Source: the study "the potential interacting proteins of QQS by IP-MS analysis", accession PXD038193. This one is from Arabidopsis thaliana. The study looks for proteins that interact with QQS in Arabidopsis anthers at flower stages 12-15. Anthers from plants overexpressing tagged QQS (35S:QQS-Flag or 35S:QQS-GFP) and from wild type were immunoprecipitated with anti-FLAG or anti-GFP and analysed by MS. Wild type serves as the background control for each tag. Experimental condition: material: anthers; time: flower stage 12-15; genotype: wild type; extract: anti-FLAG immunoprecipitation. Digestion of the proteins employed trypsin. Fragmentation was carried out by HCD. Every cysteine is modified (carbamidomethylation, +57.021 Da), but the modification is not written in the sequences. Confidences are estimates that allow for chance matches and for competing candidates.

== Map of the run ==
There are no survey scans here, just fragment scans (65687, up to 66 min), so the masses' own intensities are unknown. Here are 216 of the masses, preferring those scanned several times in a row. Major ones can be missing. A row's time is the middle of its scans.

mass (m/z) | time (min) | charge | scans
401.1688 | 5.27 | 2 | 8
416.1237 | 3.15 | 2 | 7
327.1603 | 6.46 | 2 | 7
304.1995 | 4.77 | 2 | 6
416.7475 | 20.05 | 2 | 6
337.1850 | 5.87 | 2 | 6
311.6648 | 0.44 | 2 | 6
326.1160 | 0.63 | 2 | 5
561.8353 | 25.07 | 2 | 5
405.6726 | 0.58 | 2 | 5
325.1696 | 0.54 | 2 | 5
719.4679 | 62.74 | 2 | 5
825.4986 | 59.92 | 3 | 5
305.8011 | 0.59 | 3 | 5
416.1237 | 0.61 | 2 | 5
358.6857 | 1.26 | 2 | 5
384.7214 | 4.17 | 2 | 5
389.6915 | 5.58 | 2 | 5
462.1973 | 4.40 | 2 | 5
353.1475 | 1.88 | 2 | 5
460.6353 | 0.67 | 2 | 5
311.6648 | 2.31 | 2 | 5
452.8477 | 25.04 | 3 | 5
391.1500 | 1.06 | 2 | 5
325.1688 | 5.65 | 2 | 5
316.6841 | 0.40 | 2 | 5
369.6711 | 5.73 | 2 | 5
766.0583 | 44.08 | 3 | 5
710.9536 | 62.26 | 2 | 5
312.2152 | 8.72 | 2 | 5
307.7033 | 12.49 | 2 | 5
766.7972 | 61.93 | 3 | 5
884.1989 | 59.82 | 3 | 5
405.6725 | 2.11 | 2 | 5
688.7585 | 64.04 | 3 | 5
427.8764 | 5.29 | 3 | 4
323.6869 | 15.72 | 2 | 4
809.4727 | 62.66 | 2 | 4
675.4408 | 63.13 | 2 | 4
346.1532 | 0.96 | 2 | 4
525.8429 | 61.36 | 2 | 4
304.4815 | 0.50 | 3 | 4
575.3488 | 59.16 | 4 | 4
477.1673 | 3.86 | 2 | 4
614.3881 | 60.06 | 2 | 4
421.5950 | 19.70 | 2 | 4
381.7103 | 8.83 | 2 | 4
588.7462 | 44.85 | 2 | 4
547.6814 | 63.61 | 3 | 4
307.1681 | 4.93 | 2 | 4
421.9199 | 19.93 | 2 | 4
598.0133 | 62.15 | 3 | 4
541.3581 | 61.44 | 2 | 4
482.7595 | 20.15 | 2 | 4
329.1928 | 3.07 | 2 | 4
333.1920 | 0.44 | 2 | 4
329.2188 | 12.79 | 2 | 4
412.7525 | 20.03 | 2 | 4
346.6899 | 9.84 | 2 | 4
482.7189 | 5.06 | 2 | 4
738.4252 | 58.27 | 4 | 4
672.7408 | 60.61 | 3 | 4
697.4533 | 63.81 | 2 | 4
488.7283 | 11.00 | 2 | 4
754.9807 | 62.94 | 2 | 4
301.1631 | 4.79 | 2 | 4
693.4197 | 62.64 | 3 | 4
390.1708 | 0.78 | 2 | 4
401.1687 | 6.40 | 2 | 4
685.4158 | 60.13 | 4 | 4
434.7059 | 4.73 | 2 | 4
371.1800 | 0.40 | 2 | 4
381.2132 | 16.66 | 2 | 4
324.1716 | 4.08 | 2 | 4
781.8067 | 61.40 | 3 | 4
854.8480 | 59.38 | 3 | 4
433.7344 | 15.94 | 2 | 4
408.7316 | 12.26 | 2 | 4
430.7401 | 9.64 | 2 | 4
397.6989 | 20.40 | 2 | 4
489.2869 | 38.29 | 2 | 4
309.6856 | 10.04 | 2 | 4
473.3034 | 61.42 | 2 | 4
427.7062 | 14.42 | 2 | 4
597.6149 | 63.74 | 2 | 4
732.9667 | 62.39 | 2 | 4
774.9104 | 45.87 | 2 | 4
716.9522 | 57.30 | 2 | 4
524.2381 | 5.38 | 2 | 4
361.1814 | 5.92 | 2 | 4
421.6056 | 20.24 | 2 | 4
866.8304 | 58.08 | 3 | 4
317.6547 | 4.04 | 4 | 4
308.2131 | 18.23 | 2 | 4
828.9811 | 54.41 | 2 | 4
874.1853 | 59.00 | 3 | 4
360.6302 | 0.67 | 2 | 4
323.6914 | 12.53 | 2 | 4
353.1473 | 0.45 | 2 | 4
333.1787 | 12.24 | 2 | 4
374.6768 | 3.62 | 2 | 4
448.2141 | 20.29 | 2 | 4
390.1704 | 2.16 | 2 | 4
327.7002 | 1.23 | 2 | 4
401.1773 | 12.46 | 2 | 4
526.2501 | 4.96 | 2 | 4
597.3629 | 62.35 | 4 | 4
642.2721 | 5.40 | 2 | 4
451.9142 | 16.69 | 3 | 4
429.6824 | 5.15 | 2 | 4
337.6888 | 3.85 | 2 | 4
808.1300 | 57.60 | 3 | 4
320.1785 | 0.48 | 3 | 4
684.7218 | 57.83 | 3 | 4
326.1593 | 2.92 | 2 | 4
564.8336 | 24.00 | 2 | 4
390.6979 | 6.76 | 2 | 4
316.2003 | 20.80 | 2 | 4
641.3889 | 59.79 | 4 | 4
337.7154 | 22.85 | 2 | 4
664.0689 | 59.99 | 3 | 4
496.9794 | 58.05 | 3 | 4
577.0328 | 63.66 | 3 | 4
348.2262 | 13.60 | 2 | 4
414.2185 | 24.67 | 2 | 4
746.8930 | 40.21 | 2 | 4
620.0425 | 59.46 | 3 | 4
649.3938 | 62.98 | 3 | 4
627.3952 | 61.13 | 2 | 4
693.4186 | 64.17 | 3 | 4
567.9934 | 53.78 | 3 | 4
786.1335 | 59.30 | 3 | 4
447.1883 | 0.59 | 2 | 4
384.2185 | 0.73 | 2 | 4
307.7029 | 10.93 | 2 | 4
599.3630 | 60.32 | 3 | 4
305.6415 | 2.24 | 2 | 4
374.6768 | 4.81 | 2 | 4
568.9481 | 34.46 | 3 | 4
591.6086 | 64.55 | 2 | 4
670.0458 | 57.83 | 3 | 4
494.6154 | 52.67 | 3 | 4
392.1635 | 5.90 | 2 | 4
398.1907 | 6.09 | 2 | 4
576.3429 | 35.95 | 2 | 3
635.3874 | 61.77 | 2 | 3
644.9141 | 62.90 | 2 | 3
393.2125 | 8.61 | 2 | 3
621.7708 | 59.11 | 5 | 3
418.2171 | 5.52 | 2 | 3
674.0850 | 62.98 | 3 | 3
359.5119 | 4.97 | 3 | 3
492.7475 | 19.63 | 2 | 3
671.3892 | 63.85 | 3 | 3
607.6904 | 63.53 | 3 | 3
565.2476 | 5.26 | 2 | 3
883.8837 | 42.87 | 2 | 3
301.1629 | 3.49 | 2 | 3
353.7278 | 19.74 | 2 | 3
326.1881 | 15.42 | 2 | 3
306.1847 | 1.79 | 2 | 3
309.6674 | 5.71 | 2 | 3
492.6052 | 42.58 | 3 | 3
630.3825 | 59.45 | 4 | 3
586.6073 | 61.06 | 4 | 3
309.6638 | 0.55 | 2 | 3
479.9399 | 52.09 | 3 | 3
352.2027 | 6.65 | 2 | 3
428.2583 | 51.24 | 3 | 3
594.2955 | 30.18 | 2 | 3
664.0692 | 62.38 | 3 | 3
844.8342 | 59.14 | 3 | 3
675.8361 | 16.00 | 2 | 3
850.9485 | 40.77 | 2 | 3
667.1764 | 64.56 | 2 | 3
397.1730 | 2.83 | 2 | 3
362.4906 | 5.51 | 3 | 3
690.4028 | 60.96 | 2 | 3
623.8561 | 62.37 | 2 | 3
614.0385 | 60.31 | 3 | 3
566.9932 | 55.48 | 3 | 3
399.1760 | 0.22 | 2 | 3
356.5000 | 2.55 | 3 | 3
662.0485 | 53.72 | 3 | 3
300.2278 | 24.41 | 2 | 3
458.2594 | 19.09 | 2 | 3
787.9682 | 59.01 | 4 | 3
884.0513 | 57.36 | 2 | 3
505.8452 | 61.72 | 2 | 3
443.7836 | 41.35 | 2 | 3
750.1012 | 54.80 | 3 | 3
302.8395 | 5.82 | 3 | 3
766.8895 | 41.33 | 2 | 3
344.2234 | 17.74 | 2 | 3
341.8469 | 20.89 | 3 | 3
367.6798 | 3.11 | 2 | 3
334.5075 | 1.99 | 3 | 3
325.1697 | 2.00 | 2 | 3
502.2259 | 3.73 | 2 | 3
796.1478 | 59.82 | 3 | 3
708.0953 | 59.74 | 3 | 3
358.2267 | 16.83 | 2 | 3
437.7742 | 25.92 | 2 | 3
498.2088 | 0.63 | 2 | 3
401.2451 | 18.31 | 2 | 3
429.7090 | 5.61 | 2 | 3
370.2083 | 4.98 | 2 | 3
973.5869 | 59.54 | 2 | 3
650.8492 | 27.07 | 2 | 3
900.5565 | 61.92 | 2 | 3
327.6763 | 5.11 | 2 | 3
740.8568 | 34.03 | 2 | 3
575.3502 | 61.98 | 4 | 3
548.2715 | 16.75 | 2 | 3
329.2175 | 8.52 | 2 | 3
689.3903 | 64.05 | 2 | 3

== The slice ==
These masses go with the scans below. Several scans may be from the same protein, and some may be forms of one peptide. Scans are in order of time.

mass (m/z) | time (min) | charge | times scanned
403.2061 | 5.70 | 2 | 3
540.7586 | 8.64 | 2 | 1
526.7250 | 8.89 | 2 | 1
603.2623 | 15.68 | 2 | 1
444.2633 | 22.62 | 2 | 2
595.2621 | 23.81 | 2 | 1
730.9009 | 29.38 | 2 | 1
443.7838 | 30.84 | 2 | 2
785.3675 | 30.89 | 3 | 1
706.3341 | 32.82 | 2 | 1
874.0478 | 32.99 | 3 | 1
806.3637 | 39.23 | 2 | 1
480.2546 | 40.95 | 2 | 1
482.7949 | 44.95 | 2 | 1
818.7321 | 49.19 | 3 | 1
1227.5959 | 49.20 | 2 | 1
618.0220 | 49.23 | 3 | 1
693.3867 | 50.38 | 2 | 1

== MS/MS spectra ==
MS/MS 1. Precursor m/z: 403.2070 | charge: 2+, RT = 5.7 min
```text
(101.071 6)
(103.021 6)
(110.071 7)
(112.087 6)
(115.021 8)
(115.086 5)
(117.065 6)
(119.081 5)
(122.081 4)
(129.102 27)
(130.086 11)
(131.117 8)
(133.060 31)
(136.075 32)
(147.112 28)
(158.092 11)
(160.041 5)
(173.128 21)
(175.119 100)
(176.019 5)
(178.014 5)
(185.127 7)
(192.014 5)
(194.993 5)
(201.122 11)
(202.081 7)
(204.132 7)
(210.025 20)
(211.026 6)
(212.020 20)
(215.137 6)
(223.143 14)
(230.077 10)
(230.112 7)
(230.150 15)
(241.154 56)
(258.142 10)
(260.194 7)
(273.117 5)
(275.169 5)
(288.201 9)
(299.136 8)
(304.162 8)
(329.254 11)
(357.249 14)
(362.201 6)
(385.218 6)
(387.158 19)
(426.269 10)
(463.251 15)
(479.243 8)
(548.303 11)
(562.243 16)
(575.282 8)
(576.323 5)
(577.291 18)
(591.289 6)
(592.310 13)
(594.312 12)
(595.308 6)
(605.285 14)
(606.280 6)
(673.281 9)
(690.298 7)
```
Annotated peaks: 147.112 y1 +K; 275.169 y2 +Q; 362.201 y3 +S; 463.251 y4 +T; 230.077 b2 +ND; 129.102 y1-H2O; 130.086 y1-NH3; 258.142 y2-NH3; 202.081 a2; 101.071 immonium Q
Hits:
#1 NDLTSQK (80%)
Protein: Ras-related protein RABD2b (RABD2B, Q9FPJ4), if the peptide is right

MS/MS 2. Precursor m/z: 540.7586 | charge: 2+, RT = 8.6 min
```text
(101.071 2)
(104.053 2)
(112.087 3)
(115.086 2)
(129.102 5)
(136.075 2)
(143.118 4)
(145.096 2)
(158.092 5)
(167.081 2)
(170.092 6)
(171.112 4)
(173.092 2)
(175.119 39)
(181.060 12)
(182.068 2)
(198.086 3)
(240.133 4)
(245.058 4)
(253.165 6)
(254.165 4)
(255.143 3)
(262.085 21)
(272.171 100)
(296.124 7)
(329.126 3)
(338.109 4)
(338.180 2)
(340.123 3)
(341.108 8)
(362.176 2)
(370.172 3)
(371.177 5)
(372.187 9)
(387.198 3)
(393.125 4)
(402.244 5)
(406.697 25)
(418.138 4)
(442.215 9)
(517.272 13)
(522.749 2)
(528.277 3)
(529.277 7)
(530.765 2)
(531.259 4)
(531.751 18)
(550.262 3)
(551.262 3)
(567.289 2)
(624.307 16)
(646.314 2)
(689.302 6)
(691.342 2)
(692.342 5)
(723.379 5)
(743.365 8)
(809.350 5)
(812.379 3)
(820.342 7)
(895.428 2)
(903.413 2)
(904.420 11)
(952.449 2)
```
Annotated peaks: 175.119 y1 +R; 338.180 y2 +Y; 567.289 y4 +TQ; 624.307 y5 +G; 723.379 y6 +V; 895.428 y8 +GD; 952.449 y9 +G; 550.262 y4-NH3; 340.123 b4-H2O; 341.108 b4-NH3; 101.071 a1; 158.092 a2; 531.751 prec-H2O(2+); 112.087 immonium R-NH3; 136.075 immonium Y
Hits:
#1 QGGDVGTQYR (99%)
Protein: Peptide methionine sulfoxide reductase A4, chloroplastic (MSR4, P54150)

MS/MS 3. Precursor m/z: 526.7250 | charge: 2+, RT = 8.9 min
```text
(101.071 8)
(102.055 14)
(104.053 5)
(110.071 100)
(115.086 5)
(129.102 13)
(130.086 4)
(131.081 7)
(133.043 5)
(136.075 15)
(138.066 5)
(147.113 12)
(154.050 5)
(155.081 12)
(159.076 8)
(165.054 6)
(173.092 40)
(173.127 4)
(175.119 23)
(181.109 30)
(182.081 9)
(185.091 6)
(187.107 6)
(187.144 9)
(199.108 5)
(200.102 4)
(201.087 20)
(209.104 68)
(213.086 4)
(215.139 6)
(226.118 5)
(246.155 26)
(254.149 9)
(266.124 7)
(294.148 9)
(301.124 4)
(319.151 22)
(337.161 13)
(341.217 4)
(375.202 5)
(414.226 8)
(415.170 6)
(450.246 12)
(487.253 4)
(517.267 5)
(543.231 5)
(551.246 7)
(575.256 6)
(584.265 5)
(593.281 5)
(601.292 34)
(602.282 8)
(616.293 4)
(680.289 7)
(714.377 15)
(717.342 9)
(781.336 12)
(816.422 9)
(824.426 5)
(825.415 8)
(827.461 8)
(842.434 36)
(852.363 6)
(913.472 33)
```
Annotated peaks: -
Hits: no peptide assigned

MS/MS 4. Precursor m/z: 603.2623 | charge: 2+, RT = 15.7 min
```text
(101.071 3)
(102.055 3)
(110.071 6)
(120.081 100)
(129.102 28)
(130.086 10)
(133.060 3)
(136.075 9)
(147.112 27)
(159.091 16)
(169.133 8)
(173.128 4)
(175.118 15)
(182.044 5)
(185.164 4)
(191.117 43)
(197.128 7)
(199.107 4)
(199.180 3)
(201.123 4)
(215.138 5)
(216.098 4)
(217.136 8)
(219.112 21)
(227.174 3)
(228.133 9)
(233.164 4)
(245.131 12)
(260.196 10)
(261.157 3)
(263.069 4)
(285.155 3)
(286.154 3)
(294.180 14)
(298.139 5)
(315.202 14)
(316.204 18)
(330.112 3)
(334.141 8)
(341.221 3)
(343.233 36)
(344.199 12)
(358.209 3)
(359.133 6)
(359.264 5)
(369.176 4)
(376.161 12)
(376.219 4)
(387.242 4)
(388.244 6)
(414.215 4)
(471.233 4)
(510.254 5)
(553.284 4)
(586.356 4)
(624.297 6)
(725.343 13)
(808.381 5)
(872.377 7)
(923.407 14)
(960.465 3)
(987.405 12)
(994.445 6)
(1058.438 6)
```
Annotated peaks: 147.112 y1 +K; 294.180 y2 +F; 510.254 y4 +SE; 624.297 y5 +N; 725.343 y6 +T; 872.377 y7 +M(ox); 987.405 y8 +D; 1058.438 y9 +A; 219.112 b2 +FA; 334.141 b3 +D; 129.102 y1-H2O; 130.086 y1-NH3; 808.381 y7-CH4SO; 923.407 y8-CH4SO; 994.445 y9-CH4SO; 191.117 a2; 216.098 int. TN; 263.069 int. DM(ox); 102.055 immonium E; 120.081 immonium F
Hits:
#1 FADM(ox)TNSEFK (99%)
Protein: Uncharacterized protein (At1g06260, A0A654E8A8)

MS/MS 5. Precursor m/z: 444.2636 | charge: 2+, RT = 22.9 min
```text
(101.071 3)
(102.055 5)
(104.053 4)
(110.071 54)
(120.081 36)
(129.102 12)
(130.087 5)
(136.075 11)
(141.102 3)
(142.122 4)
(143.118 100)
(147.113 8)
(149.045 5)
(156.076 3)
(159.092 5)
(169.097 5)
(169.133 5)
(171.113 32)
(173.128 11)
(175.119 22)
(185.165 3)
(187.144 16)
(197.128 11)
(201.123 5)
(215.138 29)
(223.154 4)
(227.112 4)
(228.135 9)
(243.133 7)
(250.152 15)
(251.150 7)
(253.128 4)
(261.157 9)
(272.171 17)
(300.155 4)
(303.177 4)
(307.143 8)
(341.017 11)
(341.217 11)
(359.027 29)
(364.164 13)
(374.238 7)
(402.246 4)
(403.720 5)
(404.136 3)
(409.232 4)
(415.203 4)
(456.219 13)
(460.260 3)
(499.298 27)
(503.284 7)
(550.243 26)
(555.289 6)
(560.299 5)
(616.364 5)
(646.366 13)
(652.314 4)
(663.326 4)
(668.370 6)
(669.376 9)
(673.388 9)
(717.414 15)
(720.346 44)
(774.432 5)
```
Annotated peaks: 147.113 y1 +K; 261.157 y3 +GG; 374.238 y4 +L; 503.284 y5 +E; 616.364 y6 +L; 717.414 y7 +T; 171.113 b2 +AV; 129.102 y1-H2O; 130.087 y1-NH3; 143.118 a2; 228.135 int. LGG; 300.155 int. ELG; 102.055 immonium E
Hits:
#1 AVTLELGGK (99%)
Protein: Aldehyde dehydrogenase family 2 member B7, mitochondrial (ALDH2B7, Q8S528)

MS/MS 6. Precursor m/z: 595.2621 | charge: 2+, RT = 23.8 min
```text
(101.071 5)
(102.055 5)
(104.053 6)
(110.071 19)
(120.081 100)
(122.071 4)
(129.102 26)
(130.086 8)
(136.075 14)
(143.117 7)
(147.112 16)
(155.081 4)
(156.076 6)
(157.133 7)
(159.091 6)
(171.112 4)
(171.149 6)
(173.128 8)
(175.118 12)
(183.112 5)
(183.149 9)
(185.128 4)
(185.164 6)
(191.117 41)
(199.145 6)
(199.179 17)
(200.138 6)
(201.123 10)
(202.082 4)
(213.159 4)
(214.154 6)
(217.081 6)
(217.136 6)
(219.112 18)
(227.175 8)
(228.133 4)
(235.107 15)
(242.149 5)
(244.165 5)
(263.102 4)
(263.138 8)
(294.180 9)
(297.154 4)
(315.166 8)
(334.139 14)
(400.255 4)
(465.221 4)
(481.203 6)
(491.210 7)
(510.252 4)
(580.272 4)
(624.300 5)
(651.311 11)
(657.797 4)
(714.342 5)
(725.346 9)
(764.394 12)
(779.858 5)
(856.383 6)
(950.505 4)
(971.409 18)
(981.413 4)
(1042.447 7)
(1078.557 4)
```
Relative to scan 4, the neutral mass is about 16.00 Da lighter. The peaks in common include that scan's b2, b3, y1, y2, y4, y5 and y6. Moved by the same mass: scan 4's y7 to 856.383, y8 to 971.409, y9 to 1042.447.
Annotated peaks: 147.112 y1 +K; 294.180 y2 +F; 510.252 y4 +SE; 624.300 y5 +N; 725.346 y6 +T; 856.383 y7 +M; 971.409 y8 +D; 1042.447 y9 +A; 219.112 b2 +FA; 334.139 b3 +D; 129.102 y1-H2O; 130.086 y1-NH3; 191.117 a2; 202.082 int. NS; 217.081 int. SE; 102.055 immonium E; 104.053 immonium M; 120.081 immonium F
Hits:
#1 FADMTNSEFK (99%)
Protein: Uncharacterized protein (At1g06260, A0A654E8A8)

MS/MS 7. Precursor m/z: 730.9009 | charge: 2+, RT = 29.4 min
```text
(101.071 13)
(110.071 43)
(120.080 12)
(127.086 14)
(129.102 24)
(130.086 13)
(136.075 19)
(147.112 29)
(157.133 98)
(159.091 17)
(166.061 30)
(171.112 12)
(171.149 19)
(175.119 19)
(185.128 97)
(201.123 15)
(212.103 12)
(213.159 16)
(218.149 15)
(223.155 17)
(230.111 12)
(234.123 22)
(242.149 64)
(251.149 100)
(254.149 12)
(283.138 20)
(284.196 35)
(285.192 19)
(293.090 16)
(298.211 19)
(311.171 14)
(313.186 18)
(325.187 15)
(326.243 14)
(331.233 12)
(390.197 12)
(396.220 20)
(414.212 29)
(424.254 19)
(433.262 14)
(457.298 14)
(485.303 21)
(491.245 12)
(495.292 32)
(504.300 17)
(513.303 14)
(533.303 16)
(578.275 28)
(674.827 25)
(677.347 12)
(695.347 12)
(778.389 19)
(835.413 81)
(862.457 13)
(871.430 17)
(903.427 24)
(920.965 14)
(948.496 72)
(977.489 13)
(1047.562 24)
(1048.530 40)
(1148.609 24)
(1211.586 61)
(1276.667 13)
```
Annotated peaks: 147.112 y1 +K; 390.197 y3 +NE; 491.245 y4 +T; 578.275 y5 +S; 677.347 y6 +V; 778.389 y7 +T; 835.413 y8 +G; 948.496 y9 +I; 1047.562 y10 +V; 1148.609 y11 +T; 1276.667 y13 +GA; 185.128 b2 +AL; 242.149 b3 +G; 313.186 b4 +A; 513.303 b6 +TV; 129.102 y1-H2O; 130.086 y1-NH3; 396.220 b5-H2O; 495.292 b6-H2O; 157.133 a2; 285.192 a4; 485.303 a6; 171.112 int. LG; 201.123 int. TV; 212.103 int. GAT-H2O; 213.159 int. VI; 230.111 int. GAT
Hits:
#1 ALGATVIGTVSTNEK (99%)
Protein: Probable quinone oxidoreductase (At5g61510, A0A5S9YGR8)

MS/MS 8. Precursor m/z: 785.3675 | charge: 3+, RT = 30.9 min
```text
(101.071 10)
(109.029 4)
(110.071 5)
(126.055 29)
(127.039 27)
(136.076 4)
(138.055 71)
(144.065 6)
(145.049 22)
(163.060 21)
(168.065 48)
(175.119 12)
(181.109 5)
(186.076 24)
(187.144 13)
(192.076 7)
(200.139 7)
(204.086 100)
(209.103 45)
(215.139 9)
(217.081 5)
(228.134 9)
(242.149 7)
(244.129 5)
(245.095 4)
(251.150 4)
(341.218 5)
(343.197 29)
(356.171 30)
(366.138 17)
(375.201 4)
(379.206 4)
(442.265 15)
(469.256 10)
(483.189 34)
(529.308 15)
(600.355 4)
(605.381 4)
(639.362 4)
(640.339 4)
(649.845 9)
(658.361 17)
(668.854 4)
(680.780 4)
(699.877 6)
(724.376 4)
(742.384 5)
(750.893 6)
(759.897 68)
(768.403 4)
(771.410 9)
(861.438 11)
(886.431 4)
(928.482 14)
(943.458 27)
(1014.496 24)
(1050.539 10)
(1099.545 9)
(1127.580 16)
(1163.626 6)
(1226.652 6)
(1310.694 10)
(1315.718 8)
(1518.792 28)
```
Annotated peaks: 175.119 y1 +R; 209.103 b2 +AH; 356.171 b3 +F; 469.256 b4 +L; 639.362 b6 +GL; 1226.652 y11-H2O; 181.109 a2; 138.055 HexNAc fragment oxonium; 144.065 HexNAc fragment oxonium; 168.065 HexNAc-2H2O oxonium; 186.076 HexNAc-H2O oxonium; 204.086 HexNAc oxonium; 366.138 HexHexNAc oxonium; 658.361 Y0(2+); 759.897 Y1(2+); 861.438 Y2(2+); 1315.718 Y0; 1518.792 Y1; 200.139 int. LN-CO; 228.134 int. LN; 110.071 immonium H
Hits:
#1 AHFLGLN(HexNAc2Hex3Fuc1)TSSLR (90%)
Protein: Uncharacterized protein (At1g06260, A0A654E8A8)

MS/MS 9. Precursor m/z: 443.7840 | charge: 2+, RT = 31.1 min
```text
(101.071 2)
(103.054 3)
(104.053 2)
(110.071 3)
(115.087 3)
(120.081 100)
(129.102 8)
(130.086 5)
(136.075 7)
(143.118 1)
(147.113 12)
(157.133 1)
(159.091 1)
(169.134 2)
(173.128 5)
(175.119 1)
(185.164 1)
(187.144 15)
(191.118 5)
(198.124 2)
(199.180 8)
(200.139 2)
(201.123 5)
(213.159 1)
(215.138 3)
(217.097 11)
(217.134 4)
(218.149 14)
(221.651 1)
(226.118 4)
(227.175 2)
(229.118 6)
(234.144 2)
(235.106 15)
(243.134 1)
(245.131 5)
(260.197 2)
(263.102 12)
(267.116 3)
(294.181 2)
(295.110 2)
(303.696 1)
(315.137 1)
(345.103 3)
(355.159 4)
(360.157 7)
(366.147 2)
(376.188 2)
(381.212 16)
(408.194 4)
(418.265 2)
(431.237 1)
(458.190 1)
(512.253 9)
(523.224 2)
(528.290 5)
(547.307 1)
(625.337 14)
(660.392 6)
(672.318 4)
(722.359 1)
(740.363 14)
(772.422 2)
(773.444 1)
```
Annotated peaks: 147.113 y1 +K; 234.144 y2 +S; 418.265 y4 +LA; 547.307 y5 +E; 660.392 y6 +L; 227.175 b2 +II; 129.102 y1-H2O; 130.086 y1-NH3; 201.123 y4-NH3(2+); 199.180 a2
Hits:
#1 IILELASK (75%)
Protein: Aldehyde dehydrogenase family 2 member B7, mitochondrial (ALDH2B7, Q8S528), if the peptide is right

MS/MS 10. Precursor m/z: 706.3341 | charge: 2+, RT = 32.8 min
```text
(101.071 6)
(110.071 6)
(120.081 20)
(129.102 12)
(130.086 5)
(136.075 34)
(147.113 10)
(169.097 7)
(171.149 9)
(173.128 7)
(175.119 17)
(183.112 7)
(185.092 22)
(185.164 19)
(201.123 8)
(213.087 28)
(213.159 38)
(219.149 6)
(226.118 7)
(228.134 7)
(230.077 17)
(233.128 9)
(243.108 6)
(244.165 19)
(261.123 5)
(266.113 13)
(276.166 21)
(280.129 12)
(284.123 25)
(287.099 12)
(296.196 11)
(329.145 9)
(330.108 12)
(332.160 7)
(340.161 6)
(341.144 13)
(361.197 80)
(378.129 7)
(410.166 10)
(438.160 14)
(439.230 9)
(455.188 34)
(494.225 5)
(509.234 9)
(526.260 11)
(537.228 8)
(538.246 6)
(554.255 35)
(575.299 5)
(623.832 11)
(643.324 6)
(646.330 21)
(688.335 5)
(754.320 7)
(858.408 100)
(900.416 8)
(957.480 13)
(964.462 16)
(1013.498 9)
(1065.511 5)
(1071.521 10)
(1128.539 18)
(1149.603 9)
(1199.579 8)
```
Annotated peaks: 175.119 y1 +R; 361.197 y2 +W; 646.330 y5 +AVD; 858.408 y7 +PD; 957.480 y8 +V; 1071.521 y9 +N; 1128.539 y10 +G; 1199.579 y11 +A; 213.087 b2 +DP; 284.123 b3 +A; 341.144 b4 +G; 455.188 b5 +N; 554.255 b6 +V; 266.113 b3-H2O; 438.160 b5-NH3; 537.228 b6-NH3; 185.092 a2; 526.260 a6; 169.097 int. PA; 226.118 int. PAG; 243.108 int. AGN; 340.161 int. PAGN; 439.230 int. PAGNV
Hits:
#1 DPAGNVPDAVDWR (99%)
Protein: Uncharacterized protein (At1g06260, A0A654E8A8)

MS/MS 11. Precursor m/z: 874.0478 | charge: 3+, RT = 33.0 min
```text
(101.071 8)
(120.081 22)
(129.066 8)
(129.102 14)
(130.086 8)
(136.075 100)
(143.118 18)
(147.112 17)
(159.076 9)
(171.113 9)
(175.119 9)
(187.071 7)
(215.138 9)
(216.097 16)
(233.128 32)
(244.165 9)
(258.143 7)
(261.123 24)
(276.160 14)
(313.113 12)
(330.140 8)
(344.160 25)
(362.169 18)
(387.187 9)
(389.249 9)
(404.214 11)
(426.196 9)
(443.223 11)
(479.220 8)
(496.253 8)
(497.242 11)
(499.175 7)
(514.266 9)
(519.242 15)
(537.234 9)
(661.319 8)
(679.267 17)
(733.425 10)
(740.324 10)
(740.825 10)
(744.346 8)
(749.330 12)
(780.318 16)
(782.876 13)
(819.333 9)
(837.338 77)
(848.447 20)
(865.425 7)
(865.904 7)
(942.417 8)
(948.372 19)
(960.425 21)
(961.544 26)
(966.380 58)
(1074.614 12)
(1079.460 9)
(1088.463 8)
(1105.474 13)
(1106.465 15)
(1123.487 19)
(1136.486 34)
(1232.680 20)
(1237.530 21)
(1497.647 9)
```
Annotated peaks: 147.112 y1 +K; 404.214 y3 +QE; 519.242 y4 +D; 679.267 y5 +C; 780.318 y6 +T; 837.338 y7 +G; 966.380 y8 +E; 1079.460 y9 +I; 1136.486 y10 +G; 1237.530 y11 +T; 1497.647 y13 +PY; 749.330 y13(2+); 216.097 b2 +TN; 330.140 b4 +GG; 443.223 b5 +L; 514.266 b6 +A; 744.346 b8 +TE; 960.425 b10 +TD; 1123.487 b11 +Y; 129.102 y1-H2O; 130.086 y1-NH3; 258.143 y2-H2O; 387.187 y3-NH3; 819.333 y7-H2O; 948.372 y8-H2O; 740.324 y13-H2O(2+); 313.113 b4-NH3; 426.196 b5-NH3; 496.253 b6-H2O; 942.417 b10-H2O; 1105.474 b11-H2O; 1106.465 b11-NH3; 143.118 int. GL-CO; 159.076 int. TG; 171.113 int. GL; 187.071 int. EG; 233.128 int. YP-CO; 261.123 int. YP; 344.160 int. PYT-H2O; 362.169 int. PYT; 661.319 int. PYTGIE; 101.071 immonium Q; 136.075 immonium Y; 740.825 y13-H2O(2+) M+1
Hits:
#1 TNGGLATETDYPYTGIEGTCDQEK (99%)
Protein: Uncharacterized protein (At1g06260, A0A654E8A8)

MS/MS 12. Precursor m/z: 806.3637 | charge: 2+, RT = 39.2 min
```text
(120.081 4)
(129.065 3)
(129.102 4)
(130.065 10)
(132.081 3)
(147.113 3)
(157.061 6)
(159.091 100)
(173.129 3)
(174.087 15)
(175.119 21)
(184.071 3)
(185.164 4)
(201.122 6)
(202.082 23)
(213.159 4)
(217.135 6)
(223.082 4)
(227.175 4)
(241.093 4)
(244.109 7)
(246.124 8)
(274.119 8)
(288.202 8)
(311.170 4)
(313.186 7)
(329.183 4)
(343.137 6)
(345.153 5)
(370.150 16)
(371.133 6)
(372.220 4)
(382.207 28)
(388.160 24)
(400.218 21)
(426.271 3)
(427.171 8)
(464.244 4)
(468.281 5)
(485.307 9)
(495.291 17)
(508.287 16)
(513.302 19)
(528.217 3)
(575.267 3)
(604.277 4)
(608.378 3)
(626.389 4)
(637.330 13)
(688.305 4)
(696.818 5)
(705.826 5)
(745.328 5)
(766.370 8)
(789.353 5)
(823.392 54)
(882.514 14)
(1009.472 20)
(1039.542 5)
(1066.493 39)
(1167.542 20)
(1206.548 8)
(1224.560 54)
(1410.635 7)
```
Annotated peaks: 175.119 y1 +R; 288.202 y2 +I; 508.287 y4 +GY; 637.330 y5 +E; 766.370 y6 +E; 823.392 y7 +G; 1009.472 y8 +W; 1066.493 y9 +G; 1167.542 y10 +T; 1224.560 y11 +G; 1410.635 y12 +W; 705.826 y12(2+); 202.082 b2 +NS; 388.160 b3 +W; 575.267 y10-H2O(2+); 1206.548 y11-H2O; 604.277 y11-NH3(2+); 696.818 y12-H2O(2+); 184.071 b2-H2O; 370.150 b3-H2O; 371.133 b3-NH3; 427.171 b4-H2O; 528.217 b5-H2O; 174.087 a2; 244.109 int. WG; 246.124 int. SW-CO; 274.119 int. SW; 345.153 int. WGT; 159.091 immonium W
Hits:
#1 NSWGTGWGEEGYIR (99%)
Protein: Uncharacterized protein (At1g06260, A0A654E8A8)

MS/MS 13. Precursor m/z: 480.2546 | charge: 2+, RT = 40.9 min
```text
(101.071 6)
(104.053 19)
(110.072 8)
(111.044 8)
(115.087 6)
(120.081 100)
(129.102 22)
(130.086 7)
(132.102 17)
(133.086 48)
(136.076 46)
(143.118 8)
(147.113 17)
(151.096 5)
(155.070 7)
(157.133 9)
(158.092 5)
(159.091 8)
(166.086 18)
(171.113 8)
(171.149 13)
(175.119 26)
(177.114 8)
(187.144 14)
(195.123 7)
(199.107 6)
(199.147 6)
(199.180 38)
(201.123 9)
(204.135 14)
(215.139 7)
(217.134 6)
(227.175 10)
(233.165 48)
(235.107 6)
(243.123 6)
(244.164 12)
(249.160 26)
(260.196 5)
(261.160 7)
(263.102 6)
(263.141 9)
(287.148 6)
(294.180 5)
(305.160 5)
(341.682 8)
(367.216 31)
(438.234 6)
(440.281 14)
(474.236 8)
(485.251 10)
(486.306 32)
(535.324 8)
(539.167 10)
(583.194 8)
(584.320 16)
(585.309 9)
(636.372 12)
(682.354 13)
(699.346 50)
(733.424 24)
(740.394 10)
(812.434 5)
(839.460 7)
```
Annotated peaks: 175.119 y1 +R; 485.251 y3 +YF; 584.320 y4 +V; 699.346 y5 +D; 812.434 y6 +I; 261.160 b2 +FI; 158.092 y1-NH3; 305.160 y2-NH3; 233.165 a2; 120.081 immonium F; 136.076 immonium Y
Hits:
#1 FIDVYFR (99%)
Protein: Probable quinone oxidoreductase (At5g61510, A0A5S9YGR8)

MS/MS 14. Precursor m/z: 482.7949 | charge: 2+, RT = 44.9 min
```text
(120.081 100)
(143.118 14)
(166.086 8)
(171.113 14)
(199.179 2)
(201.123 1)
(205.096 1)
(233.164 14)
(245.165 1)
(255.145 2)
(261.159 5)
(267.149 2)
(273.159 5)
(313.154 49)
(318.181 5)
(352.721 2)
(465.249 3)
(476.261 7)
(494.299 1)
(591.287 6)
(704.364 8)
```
Annotated peaks: -
Hits: unknown

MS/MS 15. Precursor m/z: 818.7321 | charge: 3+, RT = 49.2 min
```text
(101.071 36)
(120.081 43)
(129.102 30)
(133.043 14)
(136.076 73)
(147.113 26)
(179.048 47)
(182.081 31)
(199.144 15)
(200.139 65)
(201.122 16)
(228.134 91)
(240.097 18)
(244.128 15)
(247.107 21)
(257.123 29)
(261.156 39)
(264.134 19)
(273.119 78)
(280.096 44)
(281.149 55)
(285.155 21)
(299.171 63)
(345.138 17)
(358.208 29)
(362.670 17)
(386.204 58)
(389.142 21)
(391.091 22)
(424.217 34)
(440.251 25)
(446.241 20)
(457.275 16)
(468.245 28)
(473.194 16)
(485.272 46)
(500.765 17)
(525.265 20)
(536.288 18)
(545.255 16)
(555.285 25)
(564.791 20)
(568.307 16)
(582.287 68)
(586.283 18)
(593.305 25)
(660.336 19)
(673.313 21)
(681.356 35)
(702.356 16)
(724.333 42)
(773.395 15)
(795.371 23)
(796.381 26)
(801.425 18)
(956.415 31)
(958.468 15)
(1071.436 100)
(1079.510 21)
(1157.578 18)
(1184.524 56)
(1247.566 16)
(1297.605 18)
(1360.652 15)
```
Annotated peaks: 147.113 y1 +K; 261.156 y2 +N; 424.217 y3 +Y; 525.265 y4 +T; 582.287 y5 +G; 681.356 y6 +V; 796.381 y7 +D; 956.415 y8 +C; 1071.436 y9 +D; 1184.524 y10 +I; 1297.605 y11 +L; 273.119 b3 +TGN; 386.204 b4 +L; 485.272 b5 +V; 1157.578 b11; 129.102 y1-H2O; 244.128 y2-NH3; 468.245 b5-NH3; 358.208 a4; 457.275 a5; 285.155 int. GNL; 345.138 int. SEQ; 391.091 int. DCD; 101.071 immonium Q; 133.043 immonium C(cam); 136.076 immonium Y
Hits:
#1 TGNLVSLSEQQLIDCDVGTYNK (99%)
Protein: Uncharacterized protein (At1g06260, A0A654E8A8)

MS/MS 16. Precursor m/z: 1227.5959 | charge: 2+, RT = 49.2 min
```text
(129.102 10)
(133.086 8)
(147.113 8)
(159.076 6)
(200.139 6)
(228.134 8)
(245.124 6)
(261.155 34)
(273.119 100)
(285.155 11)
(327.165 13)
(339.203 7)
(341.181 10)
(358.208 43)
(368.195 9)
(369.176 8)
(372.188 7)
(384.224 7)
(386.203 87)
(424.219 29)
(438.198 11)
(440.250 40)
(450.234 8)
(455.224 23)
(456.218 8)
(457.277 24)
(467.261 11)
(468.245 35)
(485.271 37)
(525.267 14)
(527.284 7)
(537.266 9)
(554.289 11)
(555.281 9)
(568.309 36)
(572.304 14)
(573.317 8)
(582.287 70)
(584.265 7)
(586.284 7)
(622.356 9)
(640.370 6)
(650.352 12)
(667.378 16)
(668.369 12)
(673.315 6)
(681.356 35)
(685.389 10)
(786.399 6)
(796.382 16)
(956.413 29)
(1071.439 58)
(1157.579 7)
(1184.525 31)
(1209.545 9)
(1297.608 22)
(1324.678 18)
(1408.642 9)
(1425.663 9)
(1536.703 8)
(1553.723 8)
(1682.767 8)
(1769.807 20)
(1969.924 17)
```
Same neutral mass as scan 15, in a different charge state and at about the same time. The peaks in common include scan 15's y4, y5, y6, y7, y8, y9, y10 and y11.
Annotated peaks: 147.113 y1 +K; 261.155 y2 +N; 424.219 y3 +Y; 525.267 y4 +T; 582.287 y5 +G; 681.356 y6 +V; 796.382 y7 +D; 956.413 y8 +C; 1071.439 y9 +D; 1184.525 y10 +I; 1297.608 y11 +L; 1425.663 y12 +Q; 1553.723 y13 +Q; 1682.767 y14 +E; 1769.807 y15 +S; 1969.924 y17 +SL; 159.076 b2 +TG; 273.119 b3 +N; 386.203 b4 +L; 485.271 b5 +V; 572.304 b6 +S; 685.389 b7 +L; 1157.579 b11; 129.102 y1-H2O; 1408.642 y12-NH3; 1536.703 y13-NH3; 368.195 b4-H2O; 369.176 b4-NH3; 467.261 b5-H2O; 468.245 b5-NH3; 554.289 b6-H2O; 555.281 b6-NH3; 667.378 b7-H2O; 245.124 a3; 358.208 a4; 457.277 a5; 200.139 int. NL-CO; 228.134 int. NL; 285.155 int. GNL; 384.224 int. GNLV
Hits:
#1 TGNLVSLSEQQLIDCDVGTYNK (99%)
Protein: Uncharacterized protein (At1g06260, A0A654E8A8)

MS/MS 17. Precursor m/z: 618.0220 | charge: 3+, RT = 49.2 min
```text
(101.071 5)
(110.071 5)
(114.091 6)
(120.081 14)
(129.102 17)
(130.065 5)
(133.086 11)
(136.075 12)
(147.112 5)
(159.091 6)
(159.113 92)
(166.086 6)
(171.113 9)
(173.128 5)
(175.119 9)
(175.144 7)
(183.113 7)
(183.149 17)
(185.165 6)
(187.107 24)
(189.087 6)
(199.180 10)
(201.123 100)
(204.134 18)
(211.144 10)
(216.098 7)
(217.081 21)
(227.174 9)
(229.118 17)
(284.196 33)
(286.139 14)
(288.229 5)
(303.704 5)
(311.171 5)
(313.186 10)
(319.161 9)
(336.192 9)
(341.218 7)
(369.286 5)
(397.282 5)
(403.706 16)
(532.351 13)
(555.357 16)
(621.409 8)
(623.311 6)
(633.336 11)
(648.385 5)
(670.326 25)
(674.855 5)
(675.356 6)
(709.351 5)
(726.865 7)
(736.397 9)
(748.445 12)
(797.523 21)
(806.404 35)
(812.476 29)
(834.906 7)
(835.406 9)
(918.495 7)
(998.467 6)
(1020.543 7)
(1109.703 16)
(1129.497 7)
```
Annotated peaks: 175.119 y1 +R; 797.523 y7; 1109.703 y10 +PSK; 555.357 y10(2+); 648.385 y12(2+) +AD; 748.445 y14(2+) +SL; 812.476 y16(2+) +GA; 229.118 b2 +DI; 286.139 b3 +G; 633.336 b13(2+); 201.123 a2; 216.098 int. GAS; 313.186 int. PSK
Hits:
#1 DIGASLADPSKPLLLSVR (90%)
Protein: Pyruvate, phosphate dikinase 1, chloroplastic (PPDK, O23404)

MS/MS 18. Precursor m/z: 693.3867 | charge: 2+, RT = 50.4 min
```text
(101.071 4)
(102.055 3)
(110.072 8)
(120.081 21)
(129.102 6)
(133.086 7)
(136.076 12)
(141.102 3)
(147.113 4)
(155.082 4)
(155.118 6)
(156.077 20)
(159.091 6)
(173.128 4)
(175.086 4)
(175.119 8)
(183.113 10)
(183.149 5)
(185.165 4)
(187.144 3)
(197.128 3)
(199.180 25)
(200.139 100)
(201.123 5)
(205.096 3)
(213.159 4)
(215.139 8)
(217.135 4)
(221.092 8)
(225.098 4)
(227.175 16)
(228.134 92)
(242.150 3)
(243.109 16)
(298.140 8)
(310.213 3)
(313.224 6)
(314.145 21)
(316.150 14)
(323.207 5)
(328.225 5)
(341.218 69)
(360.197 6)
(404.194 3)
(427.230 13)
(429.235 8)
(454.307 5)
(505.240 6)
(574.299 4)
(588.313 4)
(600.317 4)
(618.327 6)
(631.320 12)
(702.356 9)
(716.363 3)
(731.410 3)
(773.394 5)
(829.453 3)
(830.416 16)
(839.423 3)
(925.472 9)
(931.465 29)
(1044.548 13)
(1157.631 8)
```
Annotated peaks: -
Hits: none found

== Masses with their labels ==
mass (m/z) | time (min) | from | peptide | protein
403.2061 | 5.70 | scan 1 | NDLTSQK (uncertain) | RABD2B, if the peptide is right
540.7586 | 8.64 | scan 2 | QGGDVGTQYR | MSR4
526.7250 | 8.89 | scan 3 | unlabelled | -
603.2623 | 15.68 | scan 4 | FADM(ox)TNSEFK | Uncharacterized protein (A0A654E8A8)
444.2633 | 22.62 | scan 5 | AVTLELGGK | ALDH2B7
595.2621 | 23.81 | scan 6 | FADMTNSEFK | Uncharacterized protein (A0A654E8A8)
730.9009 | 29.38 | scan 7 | ALGATVIGTVSTNEK | Probable quinone oxidoreductase (A0A5S9YGR8)
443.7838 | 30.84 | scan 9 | IILELASK (uncertain) | ALDH2B7, if the peptide is right
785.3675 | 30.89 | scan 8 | AHFLGLN(HexNAc2Hex3Fuc1)TSSLR | Uncharacterized protein (A0A654E8A8)
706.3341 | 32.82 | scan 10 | DPAGNVPDAVDWR | Uncharacterized protein (A0A654E8A8)
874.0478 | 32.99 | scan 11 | TNGGLATETDYPYTGIEGTCDQEK | Uncharacterized protein (A0A654E8A8)
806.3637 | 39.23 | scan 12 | NSWGTGWGEEGYIR | Uncharacterized protein (A0A654E8A8)
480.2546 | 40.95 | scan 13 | FIDVYFR | Probable quinone oxidoreductase (A0A5S9YGR8)
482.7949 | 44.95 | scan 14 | unlabelled | -
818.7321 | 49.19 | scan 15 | TGNLVSLSEQQLIDCDVGTYNK | Uncharacterized protein (A0A654E8A8)
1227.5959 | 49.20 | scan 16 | TGNLVSLSEQQLIDCDVGTYNK | Uncharacterized protein (A0A654E8A8)
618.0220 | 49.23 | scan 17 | DIGASLADPSKPLLLSVR | PPDK
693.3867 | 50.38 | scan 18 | unlabelled | -

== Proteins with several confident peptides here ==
- Scans 4, 6, 8, 10, 11, 12, 15 and 16: 6 peptides of Uncharacterized protein (At1g06260, A0A654E8A8). These scans cover residues 91-112, 122-134, 168-189, 205-228 and 307-320 of its 343 residues.
- Scans 7 and 13: 2 peptides of Probable quinone oxidoreductase (At5g61510, A0A5S9YGR8). These scans cover residues 124-130 and 245-259 of its 406 residues.